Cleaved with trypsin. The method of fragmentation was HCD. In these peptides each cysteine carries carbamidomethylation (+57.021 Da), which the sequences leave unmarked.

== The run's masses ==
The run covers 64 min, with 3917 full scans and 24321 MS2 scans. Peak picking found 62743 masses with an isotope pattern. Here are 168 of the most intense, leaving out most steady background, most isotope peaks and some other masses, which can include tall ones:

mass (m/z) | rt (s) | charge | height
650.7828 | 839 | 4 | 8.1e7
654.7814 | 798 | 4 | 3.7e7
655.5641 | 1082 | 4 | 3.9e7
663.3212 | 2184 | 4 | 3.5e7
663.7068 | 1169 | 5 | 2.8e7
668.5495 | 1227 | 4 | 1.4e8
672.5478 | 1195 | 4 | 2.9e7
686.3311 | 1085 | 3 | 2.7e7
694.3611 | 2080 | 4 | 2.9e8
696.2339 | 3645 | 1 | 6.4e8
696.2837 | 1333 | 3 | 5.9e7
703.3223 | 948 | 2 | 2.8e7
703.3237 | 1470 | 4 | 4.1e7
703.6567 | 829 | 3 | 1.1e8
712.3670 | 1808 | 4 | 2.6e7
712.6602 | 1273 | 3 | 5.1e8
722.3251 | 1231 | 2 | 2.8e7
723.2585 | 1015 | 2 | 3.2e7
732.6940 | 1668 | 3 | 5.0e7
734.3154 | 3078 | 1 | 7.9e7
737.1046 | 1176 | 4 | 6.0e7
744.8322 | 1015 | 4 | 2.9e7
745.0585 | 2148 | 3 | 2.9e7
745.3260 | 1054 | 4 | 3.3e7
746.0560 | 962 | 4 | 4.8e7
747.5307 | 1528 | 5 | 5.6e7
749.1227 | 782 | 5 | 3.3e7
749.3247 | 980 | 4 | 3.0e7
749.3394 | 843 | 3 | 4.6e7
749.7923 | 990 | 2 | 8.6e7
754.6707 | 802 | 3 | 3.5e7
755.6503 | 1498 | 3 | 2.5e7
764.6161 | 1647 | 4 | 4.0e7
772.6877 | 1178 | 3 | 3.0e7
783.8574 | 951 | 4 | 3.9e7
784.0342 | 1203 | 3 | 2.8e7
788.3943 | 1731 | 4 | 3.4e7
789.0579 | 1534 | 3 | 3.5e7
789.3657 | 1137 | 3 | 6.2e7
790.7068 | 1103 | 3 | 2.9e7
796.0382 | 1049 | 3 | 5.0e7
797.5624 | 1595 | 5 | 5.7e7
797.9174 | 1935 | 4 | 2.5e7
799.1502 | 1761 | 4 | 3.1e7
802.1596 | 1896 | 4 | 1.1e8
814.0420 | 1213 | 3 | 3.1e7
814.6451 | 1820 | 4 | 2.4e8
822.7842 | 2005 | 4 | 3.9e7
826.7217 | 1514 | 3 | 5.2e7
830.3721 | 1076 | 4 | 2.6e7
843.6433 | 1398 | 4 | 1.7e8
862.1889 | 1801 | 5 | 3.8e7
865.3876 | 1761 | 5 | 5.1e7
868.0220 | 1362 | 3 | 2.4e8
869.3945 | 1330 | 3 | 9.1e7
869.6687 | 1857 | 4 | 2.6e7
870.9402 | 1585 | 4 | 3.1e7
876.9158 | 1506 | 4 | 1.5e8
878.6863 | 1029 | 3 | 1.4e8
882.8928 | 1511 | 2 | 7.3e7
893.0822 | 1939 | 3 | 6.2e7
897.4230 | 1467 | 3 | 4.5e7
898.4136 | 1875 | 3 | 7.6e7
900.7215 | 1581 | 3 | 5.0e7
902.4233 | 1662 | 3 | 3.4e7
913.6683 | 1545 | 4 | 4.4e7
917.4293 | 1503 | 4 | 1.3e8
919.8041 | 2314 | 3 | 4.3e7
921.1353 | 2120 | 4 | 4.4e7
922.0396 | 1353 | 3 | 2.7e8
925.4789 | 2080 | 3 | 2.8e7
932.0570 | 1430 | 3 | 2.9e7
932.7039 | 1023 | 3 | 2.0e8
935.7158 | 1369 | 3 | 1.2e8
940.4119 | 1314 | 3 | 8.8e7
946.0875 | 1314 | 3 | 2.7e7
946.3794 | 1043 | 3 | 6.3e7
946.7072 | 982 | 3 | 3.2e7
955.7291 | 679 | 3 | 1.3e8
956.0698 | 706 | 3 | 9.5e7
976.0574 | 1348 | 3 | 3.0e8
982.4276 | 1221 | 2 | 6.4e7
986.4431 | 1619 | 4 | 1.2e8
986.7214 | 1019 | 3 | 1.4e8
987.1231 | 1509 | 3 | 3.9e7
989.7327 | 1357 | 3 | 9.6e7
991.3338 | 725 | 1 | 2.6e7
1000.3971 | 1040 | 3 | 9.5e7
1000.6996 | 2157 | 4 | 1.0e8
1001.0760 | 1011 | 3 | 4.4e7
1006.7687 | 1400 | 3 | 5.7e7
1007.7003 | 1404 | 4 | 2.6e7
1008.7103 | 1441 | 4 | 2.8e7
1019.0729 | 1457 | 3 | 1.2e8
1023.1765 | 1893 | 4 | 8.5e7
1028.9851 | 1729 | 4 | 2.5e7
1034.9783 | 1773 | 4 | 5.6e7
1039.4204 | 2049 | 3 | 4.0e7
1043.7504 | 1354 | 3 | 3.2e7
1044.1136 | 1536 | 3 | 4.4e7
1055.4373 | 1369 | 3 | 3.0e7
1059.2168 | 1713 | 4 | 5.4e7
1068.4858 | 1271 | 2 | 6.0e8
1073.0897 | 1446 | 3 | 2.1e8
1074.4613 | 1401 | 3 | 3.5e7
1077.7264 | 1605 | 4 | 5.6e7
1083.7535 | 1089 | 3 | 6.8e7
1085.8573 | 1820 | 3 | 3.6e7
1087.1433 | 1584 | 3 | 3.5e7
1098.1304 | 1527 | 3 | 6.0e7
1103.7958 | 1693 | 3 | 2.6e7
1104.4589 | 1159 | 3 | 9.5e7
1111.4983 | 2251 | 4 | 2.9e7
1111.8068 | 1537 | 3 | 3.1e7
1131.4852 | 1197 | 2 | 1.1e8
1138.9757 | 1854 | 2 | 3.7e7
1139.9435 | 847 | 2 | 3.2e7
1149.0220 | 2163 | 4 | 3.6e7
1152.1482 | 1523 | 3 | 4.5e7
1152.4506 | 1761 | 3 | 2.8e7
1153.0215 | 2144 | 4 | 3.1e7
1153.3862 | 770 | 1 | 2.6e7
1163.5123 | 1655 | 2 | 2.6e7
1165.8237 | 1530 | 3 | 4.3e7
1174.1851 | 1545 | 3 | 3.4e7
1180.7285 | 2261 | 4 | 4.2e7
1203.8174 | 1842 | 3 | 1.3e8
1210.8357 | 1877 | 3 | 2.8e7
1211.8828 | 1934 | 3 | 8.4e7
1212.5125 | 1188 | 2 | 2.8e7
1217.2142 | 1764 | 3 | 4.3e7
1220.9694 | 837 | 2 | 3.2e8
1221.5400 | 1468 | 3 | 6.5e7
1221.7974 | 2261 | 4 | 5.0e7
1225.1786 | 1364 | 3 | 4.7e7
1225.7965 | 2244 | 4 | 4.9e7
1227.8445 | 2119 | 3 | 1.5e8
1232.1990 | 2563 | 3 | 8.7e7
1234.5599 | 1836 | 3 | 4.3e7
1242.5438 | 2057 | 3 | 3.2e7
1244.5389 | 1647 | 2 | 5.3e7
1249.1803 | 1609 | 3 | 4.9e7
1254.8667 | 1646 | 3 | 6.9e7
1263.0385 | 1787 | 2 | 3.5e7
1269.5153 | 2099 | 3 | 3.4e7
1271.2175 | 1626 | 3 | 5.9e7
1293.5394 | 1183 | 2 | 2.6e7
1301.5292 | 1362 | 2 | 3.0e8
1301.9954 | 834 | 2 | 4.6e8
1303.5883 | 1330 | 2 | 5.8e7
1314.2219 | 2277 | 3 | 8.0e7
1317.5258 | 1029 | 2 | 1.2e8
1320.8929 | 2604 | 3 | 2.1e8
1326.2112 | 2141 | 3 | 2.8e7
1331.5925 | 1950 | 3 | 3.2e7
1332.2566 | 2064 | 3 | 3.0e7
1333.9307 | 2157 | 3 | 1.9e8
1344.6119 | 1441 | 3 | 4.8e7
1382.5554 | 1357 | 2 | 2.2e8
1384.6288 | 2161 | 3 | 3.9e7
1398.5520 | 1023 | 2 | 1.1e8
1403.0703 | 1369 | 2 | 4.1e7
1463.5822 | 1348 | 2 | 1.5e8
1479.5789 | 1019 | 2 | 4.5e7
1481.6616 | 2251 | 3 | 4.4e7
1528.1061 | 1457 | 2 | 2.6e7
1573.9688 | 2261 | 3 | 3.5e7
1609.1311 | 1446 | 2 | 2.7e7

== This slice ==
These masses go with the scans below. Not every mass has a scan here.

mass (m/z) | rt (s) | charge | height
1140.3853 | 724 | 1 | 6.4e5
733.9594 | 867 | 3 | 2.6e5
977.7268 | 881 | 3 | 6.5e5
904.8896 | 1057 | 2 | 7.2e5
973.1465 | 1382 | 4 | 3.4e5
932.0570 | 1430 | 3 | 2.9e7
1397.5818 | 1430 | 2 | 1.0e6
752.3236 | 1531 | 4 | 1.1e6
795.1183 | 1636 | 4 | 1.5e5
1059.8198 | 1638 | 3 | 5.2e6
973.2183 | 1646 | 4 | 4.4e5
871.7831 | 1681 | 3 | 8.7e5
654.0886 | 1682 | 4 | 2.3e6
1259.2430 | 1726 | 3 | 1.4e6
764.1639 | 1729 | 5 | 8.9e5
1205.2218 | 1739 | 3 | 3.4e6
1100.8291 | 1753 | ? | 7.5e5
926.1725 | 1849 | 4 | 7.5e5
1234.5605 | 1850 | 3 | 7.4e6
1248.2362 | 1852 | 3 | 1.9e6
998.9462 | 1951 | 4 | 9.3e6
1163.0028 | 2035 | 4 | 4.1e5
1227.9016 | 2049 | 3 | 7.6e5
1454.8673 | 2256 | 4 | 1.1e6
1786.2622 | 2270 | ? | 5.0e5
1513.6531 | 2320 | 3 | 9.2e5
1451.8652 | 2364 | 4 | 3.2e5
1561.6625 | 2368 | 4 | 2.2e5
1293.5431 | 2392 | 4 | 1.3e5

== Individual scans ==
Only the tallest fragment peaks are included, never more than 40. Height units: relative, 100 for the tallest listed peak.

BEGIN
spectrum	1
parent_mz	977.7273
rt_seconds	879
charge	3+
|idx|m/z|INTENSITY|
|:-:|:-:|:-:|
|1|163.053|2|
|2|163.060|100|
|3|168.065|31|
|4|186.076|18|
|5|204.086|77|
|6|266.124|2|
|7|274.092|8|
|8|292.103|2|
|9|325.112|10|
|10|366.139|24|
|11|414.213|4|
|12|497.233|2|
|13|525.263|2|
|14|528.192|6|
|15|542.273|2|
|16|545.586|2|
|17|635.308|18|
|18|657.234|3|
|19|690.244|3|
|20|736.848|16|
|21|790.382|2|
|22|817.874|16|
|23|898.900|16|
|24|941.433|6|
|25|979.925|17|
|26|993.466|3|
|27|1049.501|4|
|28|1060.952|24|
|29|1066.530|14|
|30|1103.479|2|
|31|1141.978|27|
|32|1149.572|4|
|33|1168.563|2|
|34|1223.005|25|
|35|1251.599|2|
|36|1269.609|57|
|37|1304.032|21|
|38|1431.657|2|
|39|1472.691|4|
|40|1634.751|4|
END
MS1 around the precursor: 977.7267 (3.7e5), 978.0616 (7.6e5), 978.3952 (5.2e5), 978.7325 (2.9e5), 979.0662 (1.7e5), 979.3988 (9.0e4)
Annotation: 168.065 [HexNAc-2H2O oxonium] | 186.076 [HexNAc-H2O oxonium] | 204.086 [HexNAc oxonium] | 266.124 [internal-HQ] | 366.139 [HexHexNAc oxonium] | 414.213 [b3] | 525.263 [y4] | 528.192 [Hex2HexNAc oxonium] | 542.273 [b4] | 545.586 [Y3^3+] | 635.308 [y5-H2O] | 736.848 [Y2^2+] | 790.382 [y6] | 817.874 [Y3^2+] | 898.900 [Y4^2+] | 979.925 [Y5^2+] | 1066.530 [Y0] | 1269.609 [Y1] | 1472.691 [Y2] | 1634.751 [Y3]
Sequence: YIHQNYTK carrying about 1865 Da of N-glycan of unsettled composition
Assignment confidence: fairly confident, 90%

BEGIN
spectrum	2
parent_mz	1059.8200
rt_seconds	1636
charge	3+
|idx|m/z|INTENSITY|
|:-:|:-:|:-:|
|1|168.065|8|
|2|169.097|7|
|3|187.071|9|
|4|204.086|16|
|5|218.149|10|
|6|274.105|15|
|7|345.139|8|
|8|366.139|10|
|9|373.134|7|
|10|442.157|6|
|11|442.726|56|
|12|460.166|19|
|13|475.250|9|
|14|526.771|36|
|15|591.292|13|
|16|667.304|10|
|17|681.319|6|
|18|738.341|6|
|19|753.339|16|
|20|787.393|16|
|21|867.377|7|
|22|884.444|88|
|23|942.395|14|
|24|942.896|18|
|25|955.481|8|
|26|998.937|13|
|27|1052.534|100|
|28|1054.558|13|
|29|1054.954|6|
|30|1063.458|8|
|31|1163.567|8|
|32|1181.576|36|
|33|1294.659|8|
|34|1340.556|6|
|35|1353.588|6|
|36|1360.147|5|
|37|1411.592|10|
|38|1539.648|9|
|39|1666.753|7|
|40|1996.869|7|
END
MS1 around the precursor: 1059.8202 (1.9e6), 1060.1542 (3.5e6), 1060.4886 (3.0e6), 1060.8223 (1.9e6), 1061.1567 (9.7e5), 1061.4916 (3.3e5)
Annotation: 169.097 [internal-PA] | 187.071 [b2] | 218.149 [y2] | 274.105 [internal-GES] | 345.139 [a4] | 373.134 [b4] | 442.157 [b5-H2O] | 442.726 [y9^2+] | 460.166 [b5] | 475.250 [y5] | 526.771 [y11^2+] | 591.292 [y12^2+] | 753.339 [b8] | 787.393 [y8] | 867.377 [b9] | 884.444 [y9] | 955.481 [y10] | 1052.534 [y11] | 1163.567 [y12-H2O] | 1181.576 [y12] | 1294.659 [y13] | 1340.556 [b14] | 1411.592 [b15] | 1539.648 [b17] | 1996.869 [b22]
Sequence: GEGESPPVNGTDEAAGATGDAIEPAPPSQGAEAK
Assignment confidence: fairly confident, 90%

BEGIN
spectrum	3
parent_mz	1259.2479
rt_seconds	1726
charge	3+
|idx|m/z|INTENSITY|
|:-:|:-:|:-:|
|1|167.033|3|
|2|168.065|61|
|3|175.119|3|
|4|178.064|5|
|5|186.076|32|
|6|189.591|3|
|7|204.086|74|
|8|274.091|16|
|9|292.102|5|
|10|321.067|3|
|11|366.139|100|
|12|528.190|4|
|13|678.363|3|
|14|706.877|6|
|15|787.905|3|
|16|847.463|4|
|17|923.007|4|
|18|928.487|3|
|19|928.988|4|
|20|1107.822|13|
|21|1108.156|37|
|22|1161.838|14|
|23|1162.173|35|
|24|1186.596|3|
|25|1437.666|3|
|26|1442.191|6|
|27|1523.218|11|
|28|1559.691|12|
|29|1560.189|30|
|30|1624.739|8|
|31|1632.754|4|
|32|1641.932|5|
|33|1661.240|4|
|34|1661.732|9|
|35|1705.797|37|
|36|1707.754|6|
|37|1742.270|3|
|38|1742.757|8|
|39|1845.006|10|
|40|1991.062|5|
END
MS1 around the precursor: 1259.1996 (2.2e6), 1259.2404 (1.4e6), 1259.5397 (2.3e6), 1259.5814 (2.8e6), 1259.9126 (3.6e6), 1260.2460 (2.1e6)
Annotation: none
Sequence: not identified

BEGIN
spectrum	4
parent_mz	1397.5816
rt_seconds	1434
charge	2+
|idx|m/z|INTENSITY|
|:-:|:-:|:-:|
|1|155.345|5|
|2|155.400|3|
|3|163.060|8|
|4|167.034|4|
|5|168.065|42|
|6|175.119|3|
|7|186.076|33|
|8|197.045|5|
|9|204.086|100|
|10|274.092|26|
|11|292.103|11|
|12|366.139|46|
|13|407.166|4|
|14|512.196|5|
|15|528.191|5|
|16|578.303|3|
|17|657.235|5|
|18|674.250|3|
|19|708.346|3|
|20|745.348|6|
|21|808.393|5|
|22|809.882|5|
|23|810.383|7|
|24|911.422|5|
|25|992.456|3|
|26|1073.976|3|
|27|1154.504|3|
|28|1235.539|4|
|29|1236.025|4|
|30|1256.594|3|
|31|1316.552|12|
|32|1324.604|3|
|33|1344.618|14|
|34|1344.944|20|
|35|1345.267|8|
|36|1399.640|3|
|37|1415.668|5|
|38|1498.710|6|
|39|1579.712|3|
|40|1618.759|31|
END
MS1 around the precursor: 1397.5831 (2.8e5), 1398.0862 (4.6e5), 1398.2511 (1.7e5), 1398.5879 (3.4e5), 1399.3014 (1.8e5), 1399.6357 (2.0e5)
Annotation: 168.065 [HexNAc-2H2O oxonium] | 175.119 [y1] | 186.076 [HexNAc-H2O oxonium] | 204.086 [HexNAc oxonium] | 366.139 [HexHexNAc oxonium] | 528.191 [Hex2HexNAc oxonium] | 578.303 [y4] | 708.346 [Y0^2+] | 808.393 [y6] | 809.882 [Y1^2+] | 810.383 [Y1^2+ isotope] | 911.422 [Y2^2+] | 992.456 [Y3^2+] | 1154.504 [Y5^2+] | 1415.668 [Y0] | 1618.759 [Y1]
Sequence: WGHNITEFQQR plus an N-glycan near 1378 Da; its composition is open
Assignment confidence: fairly confident, 90%

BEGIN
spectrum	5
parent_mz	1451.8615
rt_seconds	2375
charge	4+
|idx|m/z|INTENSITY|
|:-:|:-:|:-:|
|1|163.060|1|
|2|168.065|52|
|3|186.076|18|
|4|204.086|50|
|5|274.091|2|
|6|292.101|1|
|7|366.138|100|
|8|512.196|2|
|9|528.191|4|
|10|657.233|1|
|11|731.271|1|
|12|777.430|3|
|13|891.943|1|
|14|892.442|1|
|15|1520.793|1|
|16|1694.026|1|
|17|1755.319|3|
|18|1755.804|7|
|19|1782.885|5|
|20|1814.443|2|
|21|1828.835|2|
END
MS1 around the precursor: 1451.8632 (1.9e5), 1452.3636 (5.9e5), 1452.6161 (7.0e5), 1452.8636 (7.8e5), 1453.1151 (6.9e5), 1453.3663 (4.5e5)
Annotation: none
Sequence: unknown

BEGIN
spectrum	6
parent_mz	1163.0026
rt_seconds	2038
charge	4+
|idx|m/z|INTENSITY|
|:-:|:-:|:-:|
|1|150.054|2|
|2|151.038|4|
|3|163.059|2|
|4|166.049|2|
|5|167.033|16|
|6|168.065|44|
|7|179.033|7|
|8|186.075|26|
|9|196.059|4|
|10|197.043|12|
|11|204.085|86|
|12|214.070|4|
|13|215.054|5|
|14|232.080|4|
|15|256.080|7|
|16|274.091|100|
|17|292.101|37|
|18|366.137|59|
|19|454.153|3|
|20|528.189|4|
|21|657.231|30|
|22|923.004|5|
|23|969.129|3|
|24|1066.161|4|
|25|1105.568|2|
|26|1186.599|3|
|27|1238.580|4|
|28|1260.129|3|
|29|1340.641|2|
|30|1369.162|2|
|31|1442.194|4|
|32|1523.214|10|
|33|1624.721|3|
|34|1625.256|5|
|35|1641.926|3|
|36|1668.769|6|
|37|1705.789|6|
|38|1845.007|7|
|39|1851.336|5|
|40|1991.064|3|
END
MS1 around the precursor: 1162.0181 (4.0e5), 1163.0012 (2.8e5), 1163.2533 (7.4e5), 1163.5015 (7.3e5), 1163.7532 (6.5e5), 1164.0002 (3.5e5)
Annotation: none
Sequence: unassigned

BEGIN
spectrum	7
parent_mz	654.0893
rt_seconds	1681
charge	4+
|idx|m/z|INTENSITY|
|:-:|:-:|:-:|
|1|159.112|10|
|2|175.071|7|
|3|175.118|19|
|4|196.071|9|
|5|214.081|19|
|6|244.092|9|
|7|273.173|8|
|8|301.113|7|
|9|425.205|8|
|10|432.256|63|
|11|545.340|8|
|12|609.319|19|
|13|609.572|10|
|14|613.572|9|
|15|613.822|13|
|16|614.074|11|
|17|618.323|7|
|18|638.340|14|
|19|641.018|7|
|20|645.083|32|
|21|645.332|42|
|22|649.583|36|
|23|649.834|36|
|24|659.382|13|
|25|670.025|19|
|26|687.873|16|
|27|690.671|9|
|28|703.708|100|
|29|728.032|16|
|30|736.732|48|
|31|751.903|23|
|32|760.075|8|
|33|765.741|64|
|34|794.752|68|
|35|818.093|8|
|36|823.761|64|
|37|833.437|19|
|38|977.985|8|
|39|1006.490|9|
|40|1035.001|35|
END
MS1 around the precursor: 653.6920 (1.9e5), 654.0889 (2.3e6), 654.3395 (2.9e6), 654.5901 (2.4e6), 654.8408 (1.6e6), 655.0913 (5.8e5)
Annotation: 175.071 [internal-SS] | 175.118 [y1] | 214.081 [b3-H2O] | 273.173 [y5^2+] | 301.113 [b4-H2O] | 425.205 [b9^2+] | 432.256 [y4] | 545.340 [y5] | 638.340 [y14^2+] | 641.018 [y19^3+] | 649.583 [precursor-H2O^4+] | 649.834 [precursor-NH3^4+] | 659.382 [y7] | 670.025 [y20^3+] | 687.873 [y15^2+] | 703.708 [y21^3+] | 728.032 [b23^3+] | 736.732 [y22^3+] | 751.903 [y16^2+] | 765.741 [y23^3+] | 794.752 [y24^3+] | 823.761 [y25^3+] | 833.437 [y17^2+] | 977.985 [b20^2+] | 1006.490 [b21^2+] | 1035.001 [b22^2+]
Sequence: GSSSSVTSRVYQVSRTSGGAGGLGSLR
Assignment confidence: confident, 99%

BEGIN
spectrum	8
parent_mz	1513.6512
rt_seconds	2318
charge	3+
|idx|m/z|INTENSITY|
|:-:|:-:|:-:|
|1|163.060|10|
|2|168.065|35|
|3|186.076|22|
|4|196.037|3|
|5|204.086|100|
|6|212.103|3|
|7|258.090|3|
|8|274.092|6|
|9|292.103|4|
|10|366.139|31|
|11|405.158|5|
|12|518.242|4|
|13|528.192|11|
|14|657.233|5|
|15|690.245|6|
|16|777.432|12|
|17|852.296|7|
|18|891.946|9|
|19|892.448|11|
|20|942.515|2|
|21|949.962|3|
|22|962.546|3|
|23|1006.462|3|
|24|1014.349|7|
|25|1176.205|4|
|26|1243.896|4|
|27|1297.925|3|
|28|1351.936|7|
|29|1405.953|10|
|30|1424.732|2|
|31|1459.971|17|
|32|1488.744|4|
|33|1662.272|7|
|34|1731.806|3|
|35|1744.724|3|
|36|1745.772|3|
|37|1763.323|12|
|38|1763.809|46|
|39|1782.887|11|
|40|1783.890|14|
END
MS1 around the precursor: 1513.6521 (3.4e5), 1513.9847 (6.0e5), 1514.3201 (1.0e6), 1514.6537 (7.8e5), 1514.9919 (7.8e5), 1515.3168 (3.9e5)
Annotation: none
Sequence: unassigned

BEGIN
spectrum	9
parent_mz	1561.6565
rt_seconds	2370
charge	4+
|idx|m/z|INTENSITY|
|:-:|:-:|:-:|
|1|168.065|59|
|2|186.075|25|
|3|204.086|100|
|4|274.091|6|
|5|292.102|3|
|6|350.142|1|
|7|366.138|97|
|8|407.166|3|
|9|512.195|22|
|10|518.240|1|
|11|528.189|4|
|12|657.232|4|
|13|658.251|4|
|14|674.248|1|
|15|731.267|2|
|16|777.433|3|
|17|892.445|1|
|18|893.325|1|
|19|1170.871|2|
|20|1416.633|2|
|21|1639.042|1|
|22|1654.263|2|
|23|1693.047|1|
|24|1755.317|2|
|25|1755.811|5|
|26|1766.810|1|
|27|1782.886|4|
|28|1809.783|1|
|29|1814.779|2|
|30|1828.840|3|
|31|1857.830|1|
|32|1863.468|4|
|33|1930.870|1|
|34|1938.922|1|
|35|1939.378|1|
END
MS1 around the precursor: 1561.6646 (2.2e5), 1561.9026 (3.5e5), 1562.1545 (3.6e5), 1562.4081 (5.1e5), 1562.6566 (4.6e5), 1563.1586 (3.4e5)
Annotation: none
Sequence: no reliable match

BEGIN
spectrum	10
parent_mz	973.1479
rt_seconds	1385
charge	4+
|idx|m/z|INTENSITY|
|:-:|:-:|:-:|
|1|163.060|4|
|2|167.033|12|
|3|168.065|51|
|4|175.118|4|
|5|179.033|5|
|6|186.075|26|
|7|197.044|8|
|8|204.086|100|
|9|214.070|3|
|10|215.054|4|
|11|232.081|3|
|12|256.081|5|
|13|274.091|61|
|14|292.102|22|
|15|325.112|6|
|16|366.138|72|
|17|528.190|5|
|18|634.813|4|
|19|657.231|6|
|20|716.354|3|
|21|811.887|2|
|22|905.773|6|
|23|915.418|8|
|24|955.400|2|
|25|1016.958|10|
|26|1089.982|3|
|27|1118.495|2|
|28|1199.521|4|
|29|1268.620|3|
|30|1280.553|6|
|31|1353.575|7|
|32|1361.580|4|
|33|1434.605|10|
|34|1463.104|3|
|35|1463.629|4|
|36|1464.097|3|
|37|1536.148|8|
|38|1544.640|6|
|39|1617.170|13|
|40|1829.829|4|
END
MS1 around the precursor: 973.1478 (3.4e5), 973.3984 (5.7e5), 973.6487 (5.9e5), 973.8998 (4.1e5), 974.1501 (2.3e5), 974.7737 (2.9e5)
Annotation: none
Sequence: none found

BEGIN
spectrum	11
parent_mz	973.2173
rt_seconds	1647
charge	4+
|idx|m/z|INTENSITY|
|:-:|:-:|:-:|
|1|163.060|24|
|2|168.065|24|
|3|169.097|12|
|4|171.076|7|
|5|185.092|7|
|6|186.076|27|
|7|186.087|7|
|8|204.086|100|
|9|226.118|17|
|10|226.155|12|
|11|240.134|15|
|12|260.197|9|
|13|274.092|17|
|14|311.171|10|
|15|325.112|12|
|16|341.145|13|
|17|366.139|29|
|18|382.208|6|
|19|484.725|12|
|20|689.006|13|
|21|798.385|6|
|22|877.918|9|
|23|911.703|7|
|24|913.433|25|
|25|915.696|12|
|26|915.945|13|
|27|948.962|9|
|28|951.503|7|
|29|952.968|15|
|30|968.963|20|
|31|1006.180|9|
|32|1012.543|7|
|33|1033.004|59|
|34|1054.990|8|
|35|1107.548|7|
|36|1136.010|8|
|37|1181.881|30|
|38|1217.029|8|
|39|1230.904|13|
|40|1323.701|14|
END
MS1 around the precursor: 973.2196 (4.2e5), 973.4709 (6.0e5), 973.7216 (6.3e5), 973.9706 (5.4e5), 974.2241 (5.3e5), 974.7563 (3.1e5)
Annotation: 240.134 [internal-PAA] | 260.197 [y2] | 311.171 [internal-PAAA] | 341.145 [internal-PQN[Deamidated]] | 382.208 [internal-PAAAA] | 689.006 [y20^3+] | 877.918 [y16^2+] | 913.433 [b18^2+] | 948.962 [y18^2+] | 968.963 [precursor-NH3^4+] | 1012.543 [y9] | 1033.004 [b21^2+] | 1323.701 [y12]
Sequence: GSSPQN[Deamidated]TTTPKPSVEGQQPAAAAACEPVDHAQSESILK
Assignment confidence: tentative, 40%
Other possibilities: GSSPQ[Deamidated]NTTTPKPSVEGQQPAAAAACEPVDHAQSESILK, doubtful, 5%; GSSPQNTTTPKPSVEGQ[Deamidated]QPAAAAACEPVDHAQSESILK, doubtful, 5%; GSSPQNTTTPKPSVEGQQ[Deamidated]PAAAAACEPVDHAQSESILK, doubtful, 5%

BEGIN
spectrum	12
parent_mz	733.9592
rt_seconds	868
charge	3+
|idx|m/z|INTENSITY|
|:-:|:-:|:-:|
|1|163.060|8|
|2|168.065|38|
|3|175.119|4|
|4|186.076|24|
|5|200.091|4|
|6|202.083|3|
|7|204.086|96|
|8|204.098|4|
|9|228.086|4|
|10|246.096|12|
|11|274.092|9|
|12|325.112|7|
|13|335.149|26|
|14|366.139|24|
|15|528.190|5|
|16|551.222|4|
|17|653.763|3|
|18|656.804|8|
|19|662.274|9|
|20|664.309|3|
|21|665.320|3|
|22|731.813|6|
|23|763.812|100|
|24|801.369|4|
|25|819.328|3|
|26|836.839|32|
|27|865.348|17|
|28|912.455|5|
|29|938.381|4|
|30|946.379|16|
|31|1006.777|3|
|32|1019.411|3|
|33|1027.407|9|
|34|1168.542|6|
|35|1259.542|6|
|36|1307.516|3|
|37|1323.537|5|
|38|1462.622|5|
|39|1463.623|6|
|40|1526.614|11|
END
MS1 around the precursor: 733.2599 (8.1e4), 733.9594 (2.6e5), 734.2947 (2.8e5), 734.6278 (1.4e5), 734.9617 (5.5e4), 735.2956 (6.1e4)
Annotation: 168.065 [HexNAc-2H2O oxonium] | 175.119 [y1] | 186.076 [HexNAc-H2O oxonium] | 202.083 [b2] | 204.086 [HexNAc oxonium] | 335.149 [y2] | 366.139 [HexHexNAc oxonium] | 528.190 [Hex2HexNAc oxonium] | 551.222 [y4] | 662.274 [Y0^2+] | 664.309 [y5] | 763.812 [Y1^2+] | 801.369 [y6] | 836.839 [Y1+Fuc^2+] | 865.348 [Y2^2+] | 938.381 [Y2+Fuc^2+] | 946.379 [Y3^2+] | 1027.407 [Y4^2+] | 1323.537 [Y0] | 1526.614 [Y1]
Sequence: SNSSM[Oxidation]HITDCR carrying about 876 Da of N-glycan of unsettled composition
Assignment confidence: fairly confident, 90%

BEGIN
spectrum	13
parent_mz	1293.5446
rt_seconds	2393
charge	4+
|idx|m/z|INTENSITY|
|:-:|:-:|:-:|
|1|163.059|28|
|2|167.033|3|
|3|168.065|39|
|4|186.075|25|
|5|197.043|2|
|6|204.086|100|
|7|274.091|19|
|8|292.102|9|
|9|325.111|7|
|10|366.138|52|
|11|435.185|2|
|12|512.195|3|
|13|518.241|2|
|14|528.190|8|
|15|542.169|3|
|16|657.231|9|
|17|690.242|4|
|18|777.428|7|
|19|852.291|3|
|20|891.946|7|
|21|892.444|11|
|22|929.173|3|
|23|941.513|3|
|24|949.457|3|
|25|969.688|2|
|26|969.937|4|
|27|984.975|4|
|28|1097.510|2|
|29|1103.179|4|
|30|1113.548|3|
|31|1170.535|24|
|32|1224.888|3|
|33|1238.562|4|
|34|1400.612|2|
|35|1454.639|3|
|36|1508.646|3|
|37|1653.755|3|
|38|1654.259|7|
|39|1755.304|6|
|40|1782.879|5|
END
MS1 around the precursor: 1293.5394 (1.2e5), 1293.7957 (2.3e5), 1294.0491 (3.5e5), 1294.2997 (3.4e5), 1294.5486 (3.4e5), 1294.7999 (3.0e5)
Annotation: 168.065 [HexNAc-2H2O oxonium] | 186.075 [HexNAc-H2O oxonium] | 204.086 [HexNAc oxonium] | 366.138 [HexHexNAc oxonium] | 435.185 [b4] | 518.241 [internal-PCFI] | 528.190 [Hex2HexNAc oxonium] | 777.428 [y6] | 891.946 [y15^2+] | 892.444 [y15^2+ isotope] | 949.457 [y16^2+] | 984.975 [y17^2+] | 1113.548 [y20^2+] | 1170.535 [Y1^3+] | 1653.755 [Y0^2+] | 1654.259 [Y0^2+ isotope] | 1755.304 [Y1^2+] | 1782.879 [y15]
Sequence: FTADMLQNCSGLADPNFGFEEGKPCFIIK, glycosylated (about 1865 Da of glycan, composition uncertain)
Assignment confidence: fairly confident, 90%

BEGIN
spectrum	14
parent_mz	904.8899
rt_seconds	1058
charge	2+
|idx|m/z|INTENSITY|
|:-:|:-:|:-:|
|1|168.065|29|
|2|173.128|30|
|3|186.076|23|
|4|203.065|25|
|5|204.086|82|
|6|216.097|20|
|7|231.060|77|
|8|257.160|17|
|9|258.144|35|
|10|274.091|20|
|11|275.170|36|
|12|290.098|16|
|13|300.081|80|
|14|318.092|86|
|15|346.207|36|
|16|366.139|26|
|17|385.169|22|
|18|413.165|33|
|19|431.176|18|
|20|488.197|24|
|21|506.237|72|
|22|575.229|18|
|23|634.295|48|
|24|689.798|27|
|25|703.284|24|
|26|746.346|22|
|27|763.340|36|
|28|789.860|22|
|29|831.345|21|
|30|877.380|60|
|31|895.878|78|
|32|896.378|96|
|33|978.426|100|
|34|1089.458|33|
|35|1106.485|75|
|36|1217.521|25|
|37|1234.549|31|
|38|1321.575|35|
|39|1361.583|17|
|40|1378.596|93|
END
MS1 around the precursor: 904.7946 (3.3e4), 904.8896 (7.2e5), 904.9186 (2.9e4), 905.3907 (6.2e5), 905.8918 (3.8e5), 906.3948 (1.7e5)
Annotation: 203.065 [a2] | 216.097 [internal-SQ] | 231.060 [b2] | 257.160 [y2-H2O] | 258.144 [y2-NH3] | 275.170 [y2] | 290.098 [a3] | 300.081 [b3-H2O] | 318.092 [b3] | 346.207 [y3] | 413.165 [b4-H2O] | 431.176 [b4] | 488.197 [b5] | 506.237 [y4] | 575.229 [b6] | 634.295 [y5] | 689.798 [y12^2+] | 703.284 [b7] | 746.346 [y13^2+] | 763.340 [y6] | 789.860 [y14^2+] | 831.345 [b8] | 877.380 [y7] | 895.878 [precursor-H2O^2+] | 896.378 [precursor-NH3^2+] | 978.426 [y8] | 1089.458 [y9-NH3] | 1106.485 [y9] | 1217.521 [y10-NH3] | 1234.549 [y10] | 1321.575 [y11] | 1378.596 [y12]
Sequence: DDSLGSQQTNEQCAQK
Assignment confidence: confident, 99%

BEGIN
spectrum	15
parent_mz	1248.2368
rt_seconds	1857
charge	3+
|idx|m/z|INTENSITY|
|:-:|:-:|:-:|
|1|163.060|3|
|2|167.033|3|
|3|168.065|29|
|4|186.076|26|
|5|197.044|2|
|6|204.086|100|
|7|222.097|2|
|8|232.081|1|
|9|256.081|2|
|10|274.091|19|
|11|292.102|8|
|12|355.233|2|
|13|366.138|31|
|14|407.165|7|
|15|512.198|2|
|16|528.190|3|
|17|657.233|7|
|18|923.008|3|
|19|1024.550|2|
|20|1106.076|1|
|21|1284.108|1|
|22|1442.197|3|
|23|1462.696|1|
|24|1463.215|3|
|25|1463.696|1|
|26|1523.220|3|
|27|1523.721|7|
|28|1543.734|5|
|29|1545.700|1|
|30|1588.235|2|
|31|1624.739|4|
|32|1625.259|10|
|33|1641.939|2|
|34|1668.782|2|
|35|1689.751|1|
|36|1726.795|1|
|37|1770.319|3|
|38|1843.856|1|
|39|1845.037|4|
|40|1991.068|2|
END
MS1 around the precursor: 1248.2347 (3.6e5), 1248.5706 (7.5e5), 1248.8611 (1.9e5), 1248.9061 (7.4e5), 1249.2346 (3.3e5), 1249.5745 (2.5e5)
Annotation: none
Sequence: unknown

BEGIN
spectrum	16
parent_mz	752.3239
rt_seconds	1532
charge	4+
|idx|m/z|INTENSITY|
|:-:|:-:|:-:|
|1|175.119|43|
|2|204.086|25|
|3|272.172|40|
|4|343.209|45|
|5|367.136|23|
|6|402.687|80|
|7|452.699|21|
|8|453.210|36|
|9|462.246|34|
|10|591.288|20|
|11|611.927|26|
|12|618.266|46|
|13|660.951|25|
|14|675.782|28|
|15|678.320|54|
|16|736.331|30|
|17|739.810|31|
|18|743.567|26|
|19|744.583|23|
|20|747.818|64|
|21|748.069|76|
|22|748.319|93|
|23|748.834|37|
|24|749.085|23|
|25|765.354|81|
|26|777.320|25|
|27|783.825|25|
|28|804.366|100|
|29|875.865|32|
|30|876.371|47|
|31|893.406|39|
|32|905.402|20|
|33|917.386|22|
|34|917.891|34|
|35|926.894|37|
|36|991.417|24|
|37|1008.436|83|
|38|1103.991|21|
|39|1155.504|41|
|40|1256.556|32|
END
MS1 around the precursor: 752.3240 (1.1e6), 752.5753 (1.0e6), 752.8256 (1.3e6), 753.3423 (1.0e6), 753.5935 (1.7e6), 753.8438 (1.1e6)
Annotation: 175.119 [y1] | 367.136 [b3] | 452.699 [b8^2+] | 462.246 [y3] | 591.288 [y4] | 618.266 [b11^2+] | 675.782 [b12^2+] | 678.320 [y5] | 739.810 [b13^2+] | 747.818 [precursor-H2O^4+] | 748.069 [precursor-NH3^4+] | 748.319 [y6-NH3] | 765.354 [y6] | 875.865 [b16^2+] | 876.371 [b16^2+ isotope] | 893.406 [y7] | 917.386 [b17-H2O^2+] | 917.891 [b17-H2O^2+ isotope] | 991.417 [y8-NH3] | 1008.436 [y8] | 1155.504 [y9] | 1256.556 [y10]
Sequence: DNHIHTADTTEDQSGQTFDQSSETWR
Assignment confidence: confident, 99%

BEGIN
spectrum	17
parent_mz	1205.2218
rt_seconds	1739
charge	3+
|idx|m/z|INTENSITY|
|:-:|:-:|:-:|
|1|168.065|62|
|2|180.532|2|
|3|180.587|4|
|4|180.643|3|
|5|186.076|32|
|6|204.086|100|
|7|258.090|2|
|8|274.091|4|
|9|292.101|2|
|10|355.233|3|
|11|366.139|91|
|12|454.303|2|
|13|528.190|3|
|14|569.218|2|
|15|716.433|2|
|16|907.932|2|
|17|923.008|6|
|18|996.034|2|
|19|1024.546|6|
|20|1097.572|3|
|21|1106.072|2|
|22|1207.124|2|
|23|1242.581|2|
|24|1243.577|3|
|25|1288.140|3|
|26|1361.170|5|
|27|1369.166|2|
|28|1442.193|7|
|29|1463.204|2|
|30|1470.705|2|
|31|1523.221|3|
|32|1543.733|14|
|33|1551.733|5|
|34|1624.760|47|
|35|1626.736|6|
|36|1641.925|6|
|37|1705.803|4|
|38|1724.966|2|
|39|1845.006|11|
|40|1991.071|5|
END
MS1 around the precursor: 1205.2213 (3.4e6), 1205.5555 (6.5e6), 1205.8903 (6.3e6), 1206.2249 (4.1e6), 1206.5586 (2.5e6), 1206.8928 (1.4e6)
Annotation: 168.065 [HexNAc-2H2O oxonium] | 186.076 [HexNAc-H2O oxonium] | 204.086 [HexNAc oxonium] | 355.233 [b3] | 366.139 [HexHexNAc oxonium] | 454.303 [b4] | 528.190 [Hex2HexNAc oxonium] | 716.433 [b6] | 923.008 [Y1^2+] | 996.034 [Y1+Fuc^2+] | 1024.546 [Y2^2+] | 1097.572 [Y2+Fuc^2+] | 1641.925 [Y0] | 1845.006 [Y1] | 1991.071 [Y1+Fuc]
Sequence: LLQVVYLHSNNITK with an N-glycan of about 1972 Da, composition not settled
Assignment confidence: fairly confident, 90%

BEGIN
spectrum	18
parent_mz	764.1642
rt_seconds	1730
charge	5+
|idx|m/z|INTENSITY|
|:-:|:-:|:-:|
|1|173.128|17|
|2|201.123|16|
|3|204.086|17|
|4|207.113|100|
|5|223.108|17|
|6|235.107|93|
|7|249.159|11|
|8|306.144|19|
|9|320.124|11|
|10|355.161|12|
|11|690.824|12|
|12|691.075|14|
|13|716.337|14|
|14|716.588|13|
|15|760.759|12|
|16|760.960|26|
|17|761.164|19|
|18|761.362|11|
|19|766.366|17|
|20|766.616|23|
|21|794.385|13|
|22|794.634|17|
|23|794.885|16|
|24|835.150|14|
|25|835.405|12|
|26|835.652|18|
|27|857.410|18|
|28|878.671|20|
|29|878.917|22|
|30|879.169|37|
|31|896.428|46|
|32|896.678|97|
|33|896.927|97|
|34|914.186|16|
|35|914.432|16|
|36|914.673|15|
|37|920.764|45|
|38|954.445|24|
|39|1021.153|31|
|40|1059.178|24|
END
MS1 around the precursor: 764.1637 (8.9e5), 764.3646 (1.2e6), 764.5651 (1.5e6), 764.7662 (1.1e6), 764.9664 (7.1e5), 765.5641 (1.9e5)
Annotation: 207.113 [a2] | 235.107 [b2] | 306.144 [b3] | 355.161 [internal-PEQ] | 760.759 [precursor-NH3^5+] | 760.960 [precursor-NH3^5+ isotope] | 761.164 [precursor-NH3^5+ 2nd isotope] | 761.362 [precursor-NH3^5+ 3rd isotope] | 920.764 [y23^3+] | 954.445 [y24^3+] | 1021.153 [y26^3+]
Sequence: YAASSYLSLTPEQWKSHRSYSCQVTHEGSTVEK
Assignment confidence: tentative, 60%

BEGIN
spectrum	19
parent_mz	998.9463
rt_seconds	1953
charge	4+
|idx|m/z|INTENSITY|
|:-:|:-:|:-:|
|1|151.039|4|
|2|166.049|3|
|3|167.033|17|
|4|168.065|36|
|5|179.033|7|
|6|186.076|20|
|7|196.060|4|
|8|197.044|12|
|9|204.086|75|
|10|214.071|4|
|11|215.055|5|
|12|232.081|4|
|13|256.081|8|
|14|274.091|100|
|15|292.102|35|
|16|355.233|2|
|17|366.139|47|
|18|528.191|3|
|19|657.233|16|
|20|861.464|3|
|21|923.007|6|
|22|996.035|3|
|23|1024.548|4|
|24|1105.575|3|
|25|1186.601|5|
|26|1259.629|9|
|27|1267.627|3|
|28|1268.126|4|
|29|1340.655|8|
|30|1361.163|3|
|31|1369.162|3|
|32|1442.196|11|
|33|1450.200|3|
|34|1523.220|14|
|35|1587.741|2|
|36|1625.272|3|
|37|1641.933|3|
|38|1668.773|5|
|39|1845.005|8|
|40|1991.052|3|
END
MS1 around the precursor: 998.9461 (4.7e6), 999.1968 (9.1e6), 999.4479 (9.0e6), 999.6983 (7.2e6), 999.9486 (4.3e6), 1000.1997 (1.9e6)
Annotation: none
Sequence: no peptide assigned

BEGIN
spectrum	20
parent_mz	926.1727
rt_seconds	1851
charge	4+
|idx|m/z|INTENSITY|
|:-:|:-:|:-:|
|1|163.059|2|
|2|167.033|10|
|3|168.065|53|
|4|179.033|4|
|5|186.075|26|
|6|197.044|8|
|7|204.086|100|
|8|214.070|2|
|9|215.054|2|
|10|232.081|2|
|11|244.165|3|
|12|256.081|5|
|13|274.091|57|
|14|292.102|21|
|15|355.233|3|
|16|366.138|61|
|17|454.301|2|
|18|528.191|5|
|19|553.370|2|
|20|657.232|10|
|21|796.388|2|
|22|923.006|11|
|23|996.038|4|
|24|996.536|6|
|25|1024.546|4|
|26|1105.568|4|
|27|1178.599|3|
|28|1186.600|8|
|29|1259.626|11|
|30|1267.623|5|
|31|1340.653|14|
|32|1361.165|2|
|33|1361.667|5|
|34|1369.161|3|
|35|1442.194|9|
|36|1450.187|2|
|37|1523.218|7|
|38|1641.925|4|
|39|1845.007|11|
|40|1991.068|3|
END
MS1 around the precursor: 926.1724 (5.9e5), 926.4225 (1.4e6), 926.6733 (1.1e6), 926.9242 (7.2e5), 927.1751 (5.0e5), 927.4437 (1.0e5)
Annotation: 168.065 [HexNAc-2H2O oxonium] | 186.075 [HexNAc-H2O oxonium] | 204.086 [HexNAc oxonium] | 274.091 [NeuAc-H2O oxonium] | 292.102 [NeuAc oxonium] | 355.233 [b3] | 366.138 [HexHexNAc oxonium] | 454.301 [b4] | 528.191 [Hex2HexNAc oxonium] | 553.370 [b5] | 657.232 [HexHexNAcNeuAc oxonium] | 796.388 [y7-NH3] | 923.006 [Y1^2+] | 996.038 [Y1+Fuc^2+] | 996.536 [Y1+Fuc^2+ isotope] | 1024.546 [Y2^2+] | 1105.568 [Y3^2+] | 1186.600 [Y4^2+] | 1267.623 [Y5^2+] | 1641.925 [Y0] | 1845.007 [Y1] | 1991.068 [Y1+Fuc]
Sequence: LLQVVYLHSNN[Glycan:HexNAc4Hex5Fuc1NeuAc1]ITK
Assignment confidence: fairly confident, 90%

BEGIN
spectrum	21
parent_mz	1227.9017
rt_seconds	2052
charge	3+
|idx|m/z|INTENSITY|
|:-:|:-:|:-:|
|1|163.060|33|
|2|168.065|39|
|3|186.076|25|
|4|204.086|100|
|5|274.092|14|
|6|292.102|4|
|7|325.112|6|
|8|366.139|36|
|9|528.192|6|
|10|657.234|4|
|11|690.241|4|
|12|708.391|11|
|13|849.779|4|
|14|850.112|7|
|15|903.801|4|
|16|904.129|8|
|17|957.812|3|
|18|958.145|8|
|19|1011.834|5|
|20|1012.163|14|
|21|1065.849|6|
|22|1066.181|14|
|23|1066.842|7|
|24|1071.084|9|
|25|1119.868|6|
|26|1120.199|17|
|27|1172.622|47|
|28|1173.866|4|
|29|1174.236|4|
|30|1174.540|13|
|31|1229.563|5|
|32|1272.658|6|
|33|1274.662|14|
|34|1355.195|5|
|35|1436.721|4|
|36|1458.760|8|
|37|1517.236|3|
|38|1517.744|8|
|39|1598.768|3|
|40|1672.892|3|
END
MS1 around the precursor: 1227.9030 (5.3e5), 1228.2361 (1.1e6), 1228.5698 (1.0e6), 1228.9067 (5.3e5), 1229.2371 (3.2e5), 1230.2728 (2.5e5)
Annotation: 168.065 [HexNAc-2H2O oxonium] | 186.076 [HexNAc-H2O oxonium] | 204.086 [HexNAc oxonium] | 366.139 [HexHexNAc oxonium] | 528.192 [Hex2HexNAc oxonium] | 708.391 [y6] | 849.779 [Y2^3+] | 850.112 [Y2^3+ isotope] | 903.801 [Y3^3+] | 904.129 [Y3^3+ isotope] | 957.812 [Y4^3+] | 958.145 [Y4^3+ isotope] | 1011.834 [Y5^3+] | 1012.163 [Y5^3+ isotope] | 1071.084 [Y0^2+] | 1172.622 [Y1^2+] | 1272.658 [y11] | 1355.195 [Y3^2+] | 1458.760 [y13] | 1517.236 [Y5^2+] | 1517.744 [Y5^2+ isotope] | 1672.892 [y15]
Sequence: GILNATISVAEINHPVTTYK carrying about 1541 Da of N-glycan of unsettled composition
Assignment confidence: fairly confident, 90%

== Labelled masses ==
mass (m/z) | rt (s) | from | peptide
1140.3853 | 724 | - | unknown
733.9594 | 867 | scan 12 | SNSSM[Oxidation]HITDCR, glycosylated (about 876 Da of glycan, composition uncertain)
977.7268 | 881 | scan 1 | YIHQNYTK, glycosylated (about 1865 Da of glycan, composition uncertain)
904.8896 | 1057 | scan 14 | DDSLGSQQTNEQCAQK
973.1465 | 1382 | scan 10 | unknown
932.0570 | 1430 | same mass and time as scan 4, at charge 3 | WGHNITEFQQR with an N-glycan of about 1378 Da, composition not settled
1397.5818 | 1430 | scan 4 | WGHNITEFQQR, glycosylated (about 1378 Da of glycan, composition uncertain)
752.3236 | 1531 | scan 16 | DNHIHTADTTEDQSGQTFDQSSETWR
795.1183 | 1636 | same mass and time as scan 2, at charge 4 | GEGESPPVNGTDEAAGATGDAIEPAPPSQGAEAK
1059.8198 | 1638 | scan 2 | GEGESPPVNGTDEAAGATGDAIEPAPPSQGAEAK
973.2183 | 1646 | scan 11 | GSSPQN[Deamidated]TTTPKPSVEGQQPAAAAACEPVDHAQSESILK (only a guess)
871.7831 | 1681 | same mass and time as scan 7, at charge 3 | GSSSSVTSRVYQVSRTSGGAGGLGSLR
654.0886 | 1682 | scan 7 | GSSSSVTSRVYQVSRTSGGAGGLGSLR
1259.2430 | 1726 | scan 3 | unknown
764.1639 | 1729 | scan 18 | YAASSYLSLTPEQWKSHRSYSCQVTHEGSTVEK (uncertain)
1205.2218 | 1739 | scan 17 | LLQVVYLHSNNITK with an N-glycan of about 1972 Da, composition not settled
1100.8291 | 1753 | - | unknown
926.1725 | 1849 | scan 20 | LLQVVYLHSNN[Glycan:HexNAc4Hex5Fuc1NeuAc1]ITK
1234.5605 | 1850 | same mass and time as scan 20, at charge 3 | LLQVVYLHSNN[Glycan:HexNAc4Hex5Fuc1NeuAc1]ITK
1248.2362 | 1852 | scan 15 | unknown
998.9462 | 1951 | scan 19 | unknown
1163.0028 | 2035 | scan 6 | unknown
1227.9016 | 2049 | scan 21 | GILNATISVAEINHPVTTYK carrying about 1541 Da of N-glycan of unsettled composition
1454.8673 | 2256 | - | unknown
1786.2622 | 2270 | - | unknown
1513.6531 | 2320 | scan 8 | unknown
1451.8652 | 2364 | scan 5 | unknown
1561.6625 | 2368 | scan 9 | unknown
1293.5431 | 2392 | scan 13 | FTADMLQNCSGLADPNFGFEEGKPCFIIK plus an N-glycan near 1865 Da; its composition is open